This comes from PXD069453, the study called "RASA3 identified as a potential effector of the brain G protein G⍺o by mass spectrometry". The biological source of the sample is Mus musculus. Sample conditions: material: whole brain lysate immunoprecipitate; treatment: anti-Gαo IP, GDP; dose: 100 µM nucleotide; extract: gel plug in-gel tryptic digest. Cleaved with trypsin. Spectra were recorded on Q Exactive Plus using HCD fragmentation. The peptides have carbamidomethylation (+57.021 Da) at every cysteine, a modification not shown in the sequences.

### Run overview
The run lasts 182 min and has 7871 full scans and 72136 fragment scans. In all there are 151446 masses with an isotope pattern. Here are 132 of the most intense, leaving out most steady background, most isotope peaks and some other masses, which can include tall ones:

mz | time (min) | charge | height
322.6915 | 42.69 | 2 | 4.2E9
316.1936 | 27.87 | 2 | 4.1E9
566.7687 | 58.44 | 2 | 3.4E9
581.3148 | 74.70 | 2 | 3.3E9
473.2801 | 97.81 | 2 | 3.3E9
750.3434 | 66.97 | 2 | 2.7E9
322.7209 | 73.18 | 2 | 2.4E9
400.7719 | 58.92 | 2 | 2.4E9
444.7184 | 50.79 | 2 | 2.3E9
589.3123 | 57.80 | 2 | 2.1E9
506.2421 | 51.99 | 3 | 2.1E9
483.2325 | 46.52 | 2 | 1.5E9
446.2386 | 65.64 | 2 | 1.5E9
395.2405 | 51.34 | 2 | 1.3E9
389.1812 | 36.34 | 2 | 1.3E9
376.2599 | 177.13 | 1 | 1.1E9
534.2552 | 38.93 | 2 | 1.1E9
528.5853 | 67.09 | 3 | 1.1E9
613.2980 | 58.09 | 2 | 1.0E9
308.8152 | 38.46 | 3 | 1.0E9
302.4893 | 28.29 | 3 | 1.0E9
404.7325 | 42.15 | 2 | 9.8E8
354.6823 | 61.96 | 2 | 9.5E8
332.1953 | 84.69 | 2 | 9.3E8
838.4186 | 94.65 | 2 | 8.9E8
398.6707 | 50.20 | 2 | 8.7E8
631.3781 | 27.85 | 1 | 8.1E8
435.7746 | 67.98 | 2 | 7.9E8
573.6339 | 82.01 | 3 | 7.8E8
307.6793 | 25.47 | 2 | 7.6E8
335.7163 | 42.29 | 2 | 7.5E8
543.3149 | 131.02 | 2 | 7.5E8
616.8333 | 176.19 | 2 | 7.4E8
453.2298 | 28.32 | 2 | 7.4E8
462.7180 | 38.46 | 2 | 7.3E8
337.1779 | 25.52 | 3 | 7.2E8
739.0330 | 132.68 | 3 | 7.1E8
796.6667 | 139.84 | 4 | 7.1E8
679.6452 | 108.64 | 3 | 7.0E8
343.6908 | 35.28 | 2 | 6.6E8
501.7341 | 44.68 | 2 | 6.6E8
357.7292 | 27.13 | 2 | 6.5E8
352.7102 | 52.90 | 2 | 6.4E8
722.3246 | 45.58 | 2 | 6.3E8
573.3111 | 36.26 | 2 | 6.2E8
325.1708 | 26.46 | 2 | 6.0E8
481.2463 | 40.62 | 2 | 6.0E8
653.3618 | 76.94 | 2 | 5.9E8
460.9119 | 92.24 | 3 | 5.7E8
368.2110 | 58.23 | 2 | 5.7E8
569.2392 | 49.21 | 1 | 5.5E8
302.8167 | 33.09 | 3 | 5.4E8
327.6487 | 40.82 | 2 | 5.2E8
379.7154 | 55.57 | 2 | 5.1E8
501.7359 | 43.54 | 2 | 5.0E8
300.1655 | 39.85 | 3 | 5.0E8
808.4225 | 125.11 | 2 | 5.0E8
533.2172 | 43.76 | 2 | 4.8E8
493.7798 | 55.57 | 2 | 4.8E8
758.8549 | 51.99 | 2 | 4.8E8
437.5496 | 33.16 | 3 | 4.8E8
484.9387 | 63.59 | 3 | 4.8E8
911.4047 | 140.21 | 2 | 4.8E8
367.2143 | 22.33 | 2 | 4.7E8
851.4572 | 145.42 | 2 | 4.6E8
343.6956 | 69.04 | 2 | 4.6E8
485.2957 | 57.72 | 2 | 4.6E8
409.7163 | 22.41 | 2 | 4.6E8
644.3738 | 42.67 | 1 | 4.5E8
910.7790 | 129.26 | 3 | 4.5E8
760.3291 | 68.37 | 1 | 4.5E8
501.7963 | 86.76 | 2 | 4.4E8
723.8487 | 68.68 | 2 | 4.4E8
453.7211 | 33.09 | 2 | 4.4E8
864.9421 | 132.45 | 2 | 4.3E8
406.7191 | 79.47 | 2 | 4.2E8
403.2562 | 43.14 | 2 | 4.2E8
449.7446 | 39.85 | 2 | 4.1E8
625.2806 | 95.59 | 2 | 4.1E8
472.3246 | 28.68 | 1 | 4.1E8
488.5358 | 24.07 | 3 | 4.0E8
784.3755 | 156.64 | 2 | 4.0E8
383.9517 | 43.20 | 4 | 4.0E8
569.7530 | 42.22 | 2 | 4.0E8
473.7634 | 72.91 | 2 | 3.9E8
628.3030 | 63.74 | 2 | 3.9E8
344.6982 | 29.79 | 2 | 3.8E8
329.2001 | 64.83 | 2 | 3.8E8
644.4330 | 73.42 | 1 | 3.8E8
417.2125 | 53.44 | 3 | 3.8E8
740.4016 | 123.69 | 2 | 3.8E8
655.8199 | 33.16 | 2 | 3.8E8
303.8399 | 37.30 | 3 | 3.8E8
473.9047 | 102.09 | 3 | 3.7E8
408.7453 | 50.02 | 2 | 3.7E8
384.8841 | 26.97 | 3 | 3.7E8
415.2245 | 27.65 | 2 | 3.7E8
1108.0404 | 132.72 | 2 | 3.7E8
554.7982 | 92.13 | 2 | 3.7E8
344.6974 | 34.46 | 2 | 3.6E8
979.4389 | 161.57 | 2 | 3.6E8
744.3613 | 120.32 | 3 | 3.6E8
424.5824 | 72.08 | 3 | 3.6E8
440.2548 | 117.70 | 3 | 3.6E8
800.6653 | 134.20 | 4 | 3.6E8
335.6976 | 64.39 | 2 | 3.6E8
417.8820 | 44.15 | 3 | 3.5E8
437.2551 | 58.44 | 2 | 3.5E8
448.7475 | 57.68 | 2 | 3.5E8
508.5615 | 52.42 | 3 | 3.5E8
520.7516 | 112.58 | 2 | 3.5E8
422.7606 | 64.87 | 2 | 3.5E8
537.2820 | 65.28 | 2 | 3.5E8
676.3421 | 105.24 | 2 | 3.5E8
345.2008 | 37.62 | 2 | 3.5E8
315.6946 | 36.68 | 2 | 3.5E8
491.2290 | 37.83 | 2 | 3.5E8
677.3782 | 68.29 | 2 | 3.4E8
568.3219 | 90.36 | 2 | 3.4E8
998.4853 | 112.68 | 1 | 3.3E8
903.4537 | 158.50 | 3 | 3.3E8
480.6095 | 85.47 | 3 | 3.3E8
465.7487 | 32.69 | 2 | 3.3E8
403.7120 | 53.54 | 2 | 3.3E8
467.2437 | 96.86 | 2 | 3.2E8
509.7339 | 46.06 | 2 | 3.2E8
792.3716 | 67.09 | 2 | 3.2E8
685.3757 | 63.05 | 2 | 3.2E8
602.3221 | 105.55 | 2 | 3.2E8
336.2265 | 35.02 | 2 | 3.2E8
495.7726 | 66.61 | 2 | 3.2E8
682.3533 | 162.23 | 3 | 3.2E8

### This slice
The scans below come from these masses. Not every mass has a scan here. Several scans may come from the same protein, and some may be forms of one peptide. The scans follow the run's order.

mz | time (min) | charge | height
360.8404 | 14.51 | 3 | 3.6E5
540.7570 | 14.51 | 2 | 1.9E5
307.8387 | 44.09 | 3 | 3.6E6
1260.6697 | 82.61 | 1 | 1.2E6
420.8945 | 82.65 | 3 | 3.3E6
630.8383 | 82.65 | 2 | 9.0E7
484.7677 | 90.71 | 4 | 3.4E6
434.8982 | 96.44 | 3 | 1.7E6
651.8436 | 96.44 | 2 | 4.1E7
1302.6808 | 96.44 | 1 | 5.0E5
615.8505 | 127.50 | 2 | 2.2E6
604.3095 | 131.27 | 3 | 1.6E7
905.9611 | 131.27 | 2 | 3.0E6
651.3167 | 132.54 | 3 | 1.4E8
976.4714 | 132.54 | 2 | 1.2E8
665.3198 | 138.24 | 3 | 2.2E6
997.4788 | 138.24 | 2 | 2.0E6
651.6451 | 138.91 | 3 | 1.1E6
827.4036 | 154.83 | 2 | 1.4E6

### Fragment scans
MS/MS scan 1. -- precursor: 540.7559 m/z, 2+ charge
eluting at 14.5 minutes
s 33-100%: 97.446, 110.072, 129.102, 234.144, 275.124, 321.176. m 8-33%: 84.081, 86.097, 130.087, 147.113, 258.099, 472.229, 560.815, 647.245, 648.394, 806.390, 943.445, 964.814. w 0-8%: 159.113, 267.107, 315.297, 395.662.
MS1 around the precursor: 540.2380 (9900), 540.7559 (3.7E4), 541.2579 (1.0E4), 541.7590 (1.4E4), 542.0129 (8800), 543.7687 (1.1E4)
Labelled peaks:
147.11	y1 +K
234.14	y2 +S
321.18	y3 +S
806.39	y7
943.45	y8 +H
472.23	y8++
275.12	b2 +HH
267.11	b4++ +EE
647.25	b5 +N
129.10	y1-H2O
130.09	y1-NH3
258.10	b4-H2O++
84.08	Imm-K-NH3
86.10	Imm-L/I
110.07	Imm-H
Possible peptides:
#1 HHEENISSK (confident)
From: Spectrin alpha chain, non-erythrocytic 1 (Sptan1, P16546)

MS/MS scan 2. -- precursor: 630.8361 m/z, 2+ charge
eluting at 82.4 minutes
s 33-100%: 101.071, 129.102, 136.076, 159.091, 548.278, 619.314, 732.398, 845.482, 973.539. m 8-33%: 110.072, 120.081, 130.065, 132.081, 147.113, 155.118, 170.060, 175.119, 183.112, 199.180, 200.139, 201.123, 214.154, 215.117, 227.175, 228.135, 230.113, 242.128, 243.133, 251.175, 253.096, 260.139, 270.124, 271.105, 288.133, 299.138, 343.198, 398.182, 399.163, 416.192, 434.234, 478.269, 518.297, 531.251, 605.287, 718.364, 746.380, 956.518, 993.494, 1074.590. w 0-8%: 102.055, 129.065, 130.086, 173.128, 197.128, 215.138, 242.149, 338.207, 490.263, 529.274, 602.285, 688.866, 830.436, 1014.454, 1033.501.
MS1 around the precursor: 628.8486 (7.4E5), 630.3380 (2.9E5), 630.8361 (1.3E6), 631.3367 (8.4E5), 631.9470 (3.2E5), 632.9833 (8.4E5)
Labelled peaks:
175.12	y1 +R
434.23	y4 +SAT
548.28	y5 +N
619.31	y6 +A
732.40	y7 +L
845.48	y8 +L
973.54	y9 +Q
1074.59	y10 +T
288.13	b2 +WT
416.19	b3 +Q
529.27	b4 +L
531.25	y5-NH3
602.29	y6-NH3
956.52	y9-NH3
478.27	y9-H2O++
270.12	b2-H2O
398.18	b3-H2O
399.16	b3-NH3
260.14	a2
199.18	internal LL-CO
214.15	internal QL-CO
227.18	internal LL
230.11	internal TQ
242.15	internal QL
343.20	internal TQL
101.07	Imm-Q
159.09	Imm-W
Possible peptides:
#1 WTQLLANSATR (confident)
From: Spectrin alpha chain, non-erythrocytic 1 (Sptan1, P16546)

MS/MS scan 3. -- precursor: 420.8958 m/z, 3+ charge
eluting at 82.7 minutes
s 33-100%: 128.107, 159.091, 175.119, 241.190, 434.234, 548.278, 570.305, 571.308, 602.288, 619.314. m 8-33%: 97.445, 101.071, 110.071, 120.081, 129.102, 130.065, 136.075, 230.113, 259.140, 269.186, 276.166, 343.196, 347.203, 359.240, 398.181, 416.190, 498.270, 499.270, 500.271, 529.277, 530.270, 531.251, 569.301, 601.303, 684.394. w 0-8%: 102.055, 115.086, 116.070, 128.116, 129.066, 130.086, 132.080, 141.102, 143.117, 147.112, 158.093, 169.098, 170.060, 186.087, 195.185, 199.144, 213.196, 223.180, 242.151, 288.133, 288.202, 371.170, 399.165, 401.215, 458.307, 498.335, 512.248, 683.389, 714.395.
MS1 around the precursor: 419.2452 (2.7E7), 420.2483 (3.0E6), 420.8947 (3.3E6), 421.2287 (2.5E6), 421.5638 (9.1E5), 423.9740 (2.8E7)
The same neutral mass as scan 2, at another charge and at about the same time. Recurring here: that scan's b2, b3, b4, y1, y4, y5 and y6.
Labelled peaks:
175.12	y1 +R
276.17	y2 +T
347.20	y3 +A
434.23	y4 +S
548.28	y5 +N
619.31	y6 +A
288.13	b2 +WT
416.19	b3 +Q
529.28	b4 +L
158.09	y1-NH3
259.14	y2-NH3
530.27	y5-H2O
531.25	y5-NH3
601.30	y6-H2O
602.29	y6-NH3
714.40	y7-H2O
398.18	b3-H2O
399.17	b3-NH3
512.25	b4-NH3
343.20	internal TQL
101.07	Imm-Q
159.09	Imm-W
Possible peptides:
#1 WTQLLANSATR (confident)
From: Spectrin alpha chain, non-erythrocytic 1 (Sptan1, P16546)

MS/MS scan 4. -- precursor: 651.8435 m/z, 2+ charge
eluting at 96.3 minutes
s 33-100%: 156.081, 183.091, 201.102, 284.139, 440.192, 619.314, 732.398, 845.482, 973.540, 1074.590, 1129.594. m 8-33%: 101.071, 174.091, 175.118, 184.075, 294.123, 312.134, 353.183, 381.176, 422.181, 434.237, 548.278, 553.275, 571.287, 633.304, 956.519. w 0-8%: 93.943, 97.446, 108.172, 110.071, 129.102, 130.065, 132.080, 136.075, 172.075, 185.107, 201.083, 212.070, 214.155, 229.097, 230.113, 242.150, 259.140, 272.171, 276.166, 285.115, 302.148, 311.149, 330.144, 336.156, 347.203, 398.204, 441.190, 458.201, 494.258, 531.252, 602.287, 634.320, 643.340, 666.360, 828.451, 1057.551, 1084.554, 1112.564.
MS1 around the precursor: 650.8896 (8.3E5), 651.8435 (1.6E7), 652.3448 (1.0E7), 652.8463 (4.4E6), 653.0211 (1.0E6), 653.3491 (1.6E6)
Relative to scan 3, the neutral mass is about 42.01 Da heavier. Shared peaks include scan 3's y1, y2, y3, y4, y5 and y6. Moved by the same mass: that scan's b2 to 330.14, b3 to 458.20, b4 to 571.29.
Labelled peaks:
175.12	y1 +R
276.17	y2 +T
347.20	y3 +A
434.24	y4 +S
548.28	y5 +N
619.31	y6 +A
732.40	y7 +L
845.48	y8 +L
973.54	y9 +Q
1074.59	y10 +T
229.10	b1 +(+42.01)-W
330.14	b2 +T
458.20	b3 +Q
571.29	b4 +L
259.14	y2-NH3
531.25	y5-NH3
602.29	y6-NH3
828.45	y8-NH3
956.52	y9-NH3
312.13	b2-H2O
440.19	b3-H2O
553.28	b4-H2O
666.36	b5-H2O
201.10	a1
302.15	a2
214.16	internal QL-CO
230.11	internal TQ
242.15	internal QL
101.07	Imm-Q
Possible peptides:
#1 (+42.01)-WTQLLANSATR (fairly confident)
From: Spectrin alpha chain, non-erythrocytic 1 (Sptan1, P16546)

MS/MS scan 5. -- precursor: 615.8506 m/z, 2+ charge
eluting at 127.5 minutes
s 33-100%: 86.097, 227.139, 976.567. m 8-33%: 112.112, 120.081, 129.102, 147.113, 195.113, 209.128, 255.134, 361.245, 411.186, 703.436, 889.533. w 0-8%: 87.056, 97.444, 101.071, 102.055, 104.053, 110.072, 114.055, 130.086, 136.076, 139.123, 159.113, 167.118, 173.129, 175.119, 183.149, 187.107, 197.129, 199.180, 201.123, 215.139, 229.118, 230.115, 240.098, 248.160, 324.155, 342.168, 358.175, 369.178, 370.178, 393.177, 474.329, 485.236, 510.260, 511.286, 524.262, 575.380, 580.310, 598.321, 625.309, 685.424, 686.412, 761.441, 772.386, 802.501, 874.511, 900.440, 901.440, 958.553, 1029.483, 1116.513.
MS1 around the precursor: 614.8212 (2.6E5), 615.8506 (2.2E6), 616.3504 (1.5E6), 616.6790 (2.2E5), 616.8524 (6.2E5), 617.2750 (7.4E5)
Labelled peaks:
147.11	y1 +K
248.16	y2 +T
361.25	y3 +L
474.33	y4 +L
575.38	y5 +T
703.44	y6 +Q
802.50	y7 +V
889.53	y8 +S
976.57	y9 +S
255.13	b2 +(+26.02)-DL
342.17	b3 +S
129.10	y1-H2O
130.09	y1-NH3
685.42	y6-H2O
686.41	y6-NH3
958.55	y9-H2O
324.16	b3-H2O
411.19	b4-H2O
510.26	b5-H2O
114.06	a1
227.14	a2
159.11	internal SV-CO
173.13	internal LS-CO
187.11	internal SV
197.13	internal TL-H2O
201.12	internal LS
215.14	internal TL
230.12	internal QT
86.10	Imm-L/I
101.07	Imm-Q
Possible peptides:
#1 (+26.02)-DLSSVQTLLTK (leaning)
From: Spectrin alpha chain, non-erythrocytic 1 (Sptan1, P16546), if the peptide is right

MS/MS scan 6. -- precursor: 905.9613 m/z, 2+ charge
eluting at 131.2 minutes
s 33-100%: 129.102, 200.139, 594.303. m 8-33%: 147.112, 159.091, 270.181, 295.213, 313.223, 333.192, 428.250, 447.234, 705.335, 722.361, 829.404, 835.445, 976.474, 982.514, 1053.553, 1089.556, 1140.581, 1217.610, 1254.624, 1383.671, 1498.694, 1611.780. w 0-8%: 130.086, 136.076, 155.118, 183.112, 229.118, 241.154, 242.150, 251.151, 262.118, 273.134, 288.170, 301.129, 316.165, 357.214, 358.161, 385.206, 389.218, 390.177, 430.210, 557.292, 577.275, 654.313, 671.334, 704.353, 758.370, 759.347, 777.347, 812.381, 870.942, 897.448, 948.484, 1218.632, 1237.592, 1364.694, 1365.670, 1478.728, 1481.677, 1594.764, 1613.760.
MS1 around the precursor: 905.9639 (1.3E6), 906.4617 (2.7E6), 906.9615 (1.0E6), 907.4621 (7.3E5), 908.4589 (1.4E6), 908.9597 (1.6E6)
Labelled peaks:
147.11	y1 +K
333.19	y2 +W
447.23	y3 +N
594.30	y4 +F
722.36	y5 +Q
835.45	y6 +L
982.51	y7 +F
1053.55	y8 +A
1140.58	y9 +S
1254.62	y10 +N
1383.67	y11 +E
1498.69	y12 +D
1611.78	y13 +L
200.14	b2 +AK
313.22	b3 +L
428.25	b4 +D
557.29	b5 +E
671.33	b6 +N
758.37	b7 +S
829.40	b8 +A
976.47	b9 +F
1089.56	b10 +L
1217.61	b11 +Q
1364.69	b12 +F
1478.73	b13 +N
129.10	y1-H2O
130.09	y1-NH3
316.17	y2-NH3
430.21	y3-NH3
577.28	y4-NH3
705.34	y5-NH3
1237.59	y10-NH3
1481.68	y12-NH3
1594.76	y13-NH3
183.11	b2-NH3
295.21	b3-H2O
654.31	b6-NH3
812.38	b8-NH3
948.48	a9
897.45	prec-NH3++
229.12	internal LD
242.15	internal LQ
262.12	internal FN
273.13	internal NW-CO
301.13	internal NW
357.21	internal KLD
358.16	internal LDE
389.22	internal FLQ
390.18	internal QFN
159.09	Imm-W
Possible peptides:
#1 AKLDENSAFLQFNWK (confident)
From: Spectrin alpha chain, non-erythrocytic 1 (Sptan1, P16546)

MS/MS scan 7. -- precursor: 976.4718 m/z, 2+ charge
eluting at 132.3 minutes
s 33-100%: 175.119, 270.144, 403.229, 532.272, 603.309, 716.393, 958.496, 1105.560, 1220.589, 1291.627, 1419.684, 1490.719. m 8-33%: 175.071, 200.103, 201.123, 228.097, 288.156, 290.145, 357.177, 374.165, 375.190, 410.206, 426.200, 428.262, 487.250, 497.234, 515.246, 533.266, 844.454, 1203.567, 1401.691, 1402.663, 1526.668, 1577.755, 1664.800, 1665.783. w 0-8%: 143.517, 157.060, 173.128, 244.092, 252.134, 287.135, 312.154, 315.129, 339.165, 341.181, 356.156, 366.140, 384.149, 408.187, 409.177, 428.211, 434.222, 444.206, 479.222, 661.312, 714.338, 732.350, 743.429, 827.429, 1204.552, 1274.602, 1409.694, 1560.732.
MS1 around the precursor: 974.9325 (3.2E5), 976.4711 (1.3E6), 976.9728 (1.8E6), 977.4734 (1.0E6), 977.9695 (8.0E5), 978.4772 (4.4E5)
Labelled peaks:
175.12	y1 +R
290.15	y2 +D
403.23	y3 +L
532.27	y4 +E
603.31	y5 +A
716.39	y6 +L
844.45	y7 +Q
958.50	y8 +N
1105.56	y9 +F
1220.59	y10 +D
1291.63	y11 +A
1419.68	y12 +Q
1490.72	y13 +A
1577.76	y14 +S
1664.80	y15 +S
175.07	b2 +SS
288.16	b3 +L
375.19	b4 +S
661.31	b7 +SAQ
732.35	b8 +A
827.43	y7-NH3
1203.57	y10-NH3
1274.60	y11-NH3
1560.73	y14-NH3
157.06	b2-H2O
270.14	b3-H2O
357.18	b4-H2O
444.21	b5-H2O
515.25	b6-H2O
714.34	b8-H2O
1402.66	b14-H2O
173.13	internal SL-CO
200.10	internal AQ
201.12	internal SL
287.14	internal SAQ
315.13	internal QAD
374.17	internal SSAQ
Possible peptides:
#1 SSLSSAQADFNQLAELDR (confident)
From: Spectrin alpha chain, non-erythrocytic 1 (Sptan1, P16546)

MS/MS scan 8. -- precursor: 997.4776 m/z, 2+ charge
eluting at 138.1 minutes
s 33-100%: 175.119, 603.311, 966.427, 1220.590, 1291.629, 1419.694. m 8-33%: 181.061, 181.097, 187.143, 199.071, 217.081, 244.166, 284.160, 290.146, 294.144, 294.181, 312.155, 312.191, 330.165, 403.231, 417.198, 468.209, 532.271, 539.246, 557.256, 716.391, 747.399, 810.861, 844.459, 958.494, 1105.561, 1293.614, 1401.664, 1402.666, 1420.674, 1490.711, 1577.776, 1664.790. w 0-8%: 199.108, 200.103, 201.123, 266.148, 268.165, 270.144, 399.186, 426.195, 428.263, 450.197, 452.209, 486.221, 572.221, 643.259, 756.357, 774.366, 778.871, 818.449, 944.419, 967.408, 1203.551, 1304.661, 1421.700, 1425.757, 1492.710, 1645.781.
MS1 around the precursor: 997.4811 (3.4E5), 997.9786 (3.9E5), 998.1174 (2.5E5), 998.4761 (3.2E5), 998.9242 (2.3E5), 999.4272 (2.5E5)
Relative to scan 7, the neutral mass is about 42.01 Da heavier. Shared peaks include that scan's y8, y9, y10, y11, y12, y13, y14 and y15. Moved by the same mass: that scan's b2 to 217.08, b3 to 330.17, b4 to 417.20, b8 to 774.37.
Labelled peaks:
175.12	y1 +R
290.15	y2 +D
403.23	y3 +L
532.27	y4 +E
603.31	y5 +A
716.39	y6 +L
844.46	y7 +Q
958.49	y8 +N
1105.56	y9 +F
1220.59	y10 +D
1291.63	y11 +A
1419.69	y12 +Q
1490.71	y13 +A
1577.78	y14 +S
1664.79	y15 +S
217.08	b2 +(+42.01)-SS
330.17	b3 +L
417.20	b4 +S
774.37	b8
1203.55	y10-NH3
1401.66	y12-H2O
1402.67	y12-NH3
199.07	b2-H2O
312.16	b3-H2O
399.19	b4-H2O
486.22	b5-H2O
557.26	b6-H2O
756.36	b8-H2O
200.10	internal AQ
201.12	internal SL
Possible peptides:
#1 (+42.01)-SSLSSAQADFNQLAELDR (leaning)
From: Spectrin alpha chain, non-erythrocytic 1 (Sptan1, P16546), if the peptide is right

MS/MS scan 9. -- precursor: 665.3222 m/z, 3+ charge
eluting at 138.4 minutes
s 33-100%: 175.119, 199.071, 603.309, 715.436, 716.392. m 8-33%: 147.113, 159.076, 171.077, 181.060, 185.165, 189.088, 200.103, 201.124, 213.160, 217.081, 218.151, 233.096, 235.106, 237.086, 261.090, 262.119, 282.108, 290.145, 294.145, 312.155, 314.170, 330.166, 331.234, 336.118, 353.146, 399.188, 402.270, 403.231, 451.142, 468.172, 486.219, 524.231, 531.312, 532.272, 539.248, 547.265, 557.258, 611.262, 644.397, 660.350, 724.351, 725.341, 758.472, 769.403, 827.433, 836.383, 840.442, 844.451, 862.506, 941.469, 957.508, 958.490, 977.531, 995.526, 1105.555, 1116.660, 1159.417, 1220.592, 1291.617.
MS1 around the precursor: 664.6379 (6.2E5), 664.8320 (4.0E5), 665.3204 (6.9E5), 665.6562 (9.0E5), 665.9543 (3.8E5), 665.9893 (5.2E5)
Against scan 7, the neutral mass is about 42.02 Da heavier. Recurring here: scan 7's y4, y5, y6, y7, y8, y9, y10 and y11. Moved by the same mass: that scan's b2 to 217.08, b3 to 330.17.
Labelled peaks:
175.12	y1 +R
290.15	y2 +D
403.23	y3 +L
532.27	y4 +E
603.31	y5 +A
716.39	y6 +L
844.45	y7 +Q
958.49	y8 +N
1105.56	y9 +F
1220.59	y10 +D
1291.62	y11 +A
217.08	b2 +(+42.01)-SS
330.17	b3 +L
827.43	y7-NH3
941.47	y8-NH3
199.07	b2-H2O
312.16	b3-H2O
399.19	b4-H2O
486.22	b5-H2O
557.26	b6-H2O
189.09	a2
159.08	internal SA
200.10	internal AQ
201.12	internal SL
262.12	internal FN
314.17	internal LAE
Possible peptides:
#1 (+42.01)-SSLSSAQADFNQLAELDR (fairly confident)
From: Spectrin alpha chain, non-erythrocytic 1 (Sptan1, P16546)

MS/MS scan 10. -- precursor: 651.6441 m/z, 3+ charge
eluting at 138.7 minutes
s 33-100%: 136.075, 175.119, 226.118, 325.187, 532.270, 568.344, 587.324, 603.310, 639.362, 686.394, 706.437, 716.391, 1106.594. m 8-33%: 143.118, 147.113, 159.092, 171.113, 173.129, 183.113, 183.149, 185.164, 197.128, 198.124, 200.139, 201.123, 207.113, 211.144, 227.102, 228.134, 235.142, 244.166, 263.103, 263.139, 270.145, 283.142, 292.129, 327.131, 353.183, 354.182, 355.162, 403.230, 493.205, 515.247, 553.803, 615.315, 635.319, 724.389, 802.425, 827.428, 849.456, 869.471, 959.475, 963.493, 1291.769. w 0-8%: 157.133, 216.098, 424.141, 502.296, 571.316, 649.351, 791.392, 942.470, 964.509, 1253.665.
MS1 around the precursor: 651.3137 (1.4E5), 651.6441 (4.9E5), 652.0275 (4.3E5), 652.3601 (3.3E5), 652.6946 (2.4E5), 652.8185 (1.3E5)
Relative to scan 7, this peptide measures about 0.98 Da heavier. The peaks in common include scan 7's y1, y3, y4, y5 and y6. Moved by the same mass: that scan's y8 to 959.48.
Labelled peaks:
175.12	y1 +R
403.23	y3 +LD
532.27	y4 +E
603.31	y5 +A
716.39	y6 +L
959.48	y8 +N(+0.98)Q
827.43	y7-NH3
270.15	b3-H2O
515.25	b6-H2O
Possible peptides:
#1 SSLSSAQADFN(+0.98)QLAELDR (leaning)
#2 SSLSSAQADFNQ(+0.98)LAELDR (doubtful)
Localization is not certain.
From: Spectrin alpha chain, non-erythrocytic 1 (Sptan1, P16546)

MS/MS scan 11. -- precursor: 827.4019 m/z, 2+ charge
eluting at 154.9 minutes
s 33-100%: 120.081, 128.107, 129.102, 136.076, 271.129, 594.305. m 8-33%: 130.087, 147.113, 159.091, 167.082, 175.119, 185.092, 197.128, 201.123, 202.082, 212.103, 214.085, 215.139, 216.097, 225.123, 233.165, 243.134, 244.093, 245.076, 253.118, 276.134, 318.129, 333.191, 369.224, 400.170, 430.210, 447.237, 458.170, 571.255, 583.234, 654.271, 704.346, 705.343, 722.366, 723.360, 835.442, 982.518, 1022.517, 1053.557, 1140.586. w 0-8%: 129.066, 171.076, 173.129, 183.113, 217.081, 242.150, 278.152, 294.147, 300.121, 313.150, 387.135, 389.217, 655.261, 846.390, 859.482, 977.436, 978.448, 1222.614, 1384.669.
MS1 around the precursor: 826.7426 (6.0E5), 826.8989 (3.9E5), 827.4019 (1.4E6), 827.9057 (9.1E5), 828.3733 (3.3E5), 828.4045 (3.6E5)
Relative to scan 6, this peptide measures about 157.12 Da lighter. Shared peaks include that scan's y2, y3, y4, y5, y6, y7, y8 and y9. Shifted by that mass: that scan's b4 to 271.13 (b2 here), b5 to 400.17 (b3 here).
Labelled peaks:
147.11	y1 +K
333.19	y2 +W
447.24	y3 +N
594.31	y4 +F
722.37	y5 +Q
835.44	y6 +L
982.52	y7 +F
1053.56	y8 +A
1140.59	y9 +S
271.13	b2 +(+42.01)-LD
400.17	b3 +E
129.10	y1-H2O
130.09	y1-NH3
430.21	y3-NH3
705.34	y5-NH3
253.12	b2-H2O
583.23	b5-H2O
654.27	b6-H2O
655.26	b6-NH3
128.11	a1
243.13	a2
202.08	internal NS
216.10	internal EN-CO
217.08	internal DE-CO
242.15	internal LQ
244.09	internal EN
245.08	internal DE
276.13	internal QF
389.22	internal FLQ
120.08	Imm-F
159.09	Imm-W
Possible peptides:
#1 (+42.01)-LDENSAFLQFNWK (fairly confident)
From: Spectrin alpha chain, non-erythrocytic 1 (Sptan1, P16546)

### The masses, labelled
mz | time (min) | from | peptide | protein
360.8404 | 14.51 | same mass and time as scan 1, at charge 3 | HHEENISSK | Sptan1
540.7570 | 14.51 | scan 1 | HHEENISSK | Sptan1
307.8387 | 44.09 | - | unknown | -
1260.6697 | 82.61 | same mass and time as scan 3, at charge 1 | WTQLLANSATR | Sptan1
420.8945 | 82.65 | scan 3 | WTQLLANSATR | Sptan1
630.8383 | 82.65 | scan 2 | WTQLLANSATR | Sptan1
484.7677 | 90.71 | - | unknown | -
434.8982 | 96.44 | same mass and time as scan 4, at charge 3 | (+42.01)-WTQLLANSATR | Sptan1
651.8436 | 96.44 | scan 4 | (+42.01)-WTQLLANSATR | Sptan1
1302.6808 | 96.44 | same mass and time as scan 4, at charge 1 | (+42.01)-WTQLLANSATR | Sptan1
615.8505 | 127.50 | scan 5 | (+26.02)-DLSSVQTLLTK (uncertain) | Sptan1, if the peptide is right
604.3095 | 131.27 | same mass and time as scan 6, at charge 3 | AKLDENSAFLQFNWK | Sptan1
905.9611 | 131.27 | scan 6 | AKLDENSAFLQFNWK | Sptan1
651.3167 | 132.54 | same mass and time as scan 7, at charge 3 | SSLSSAQADFNQLAELDR | Sptan1
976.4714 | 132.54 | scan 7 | SSLSSAQADFNQLAELDR | Sptan1
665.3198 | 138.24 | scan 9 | (+42.01)-SSLSSAQADFNQLAELDR | Sptan1
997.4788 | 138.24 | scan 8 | (+42.01)-SSLSSAQADFNQLAELDR (uncertain) | Sptan1, if the peptide is right
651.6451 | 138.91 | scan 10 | SSLSSAQADFN(+0.98)QLAELDR (site uncertain) | Sptan1
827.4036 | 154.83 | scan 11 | (+42.01)-LDENSAFLQFNWK | Sptan1

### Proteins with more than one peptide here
- Scans 1, 2, 3, 4, 6, 7, 9, 10 and 11: 5 peptides of Spectrin alpha chain, non-erythrocytic 1 (Sptan1, P16546). These scans cover residues 1942-1950, 1970-1984, 2065-2075 and 2138-2155 of its 2472 residues. Scans 5 and 8 may belong here too.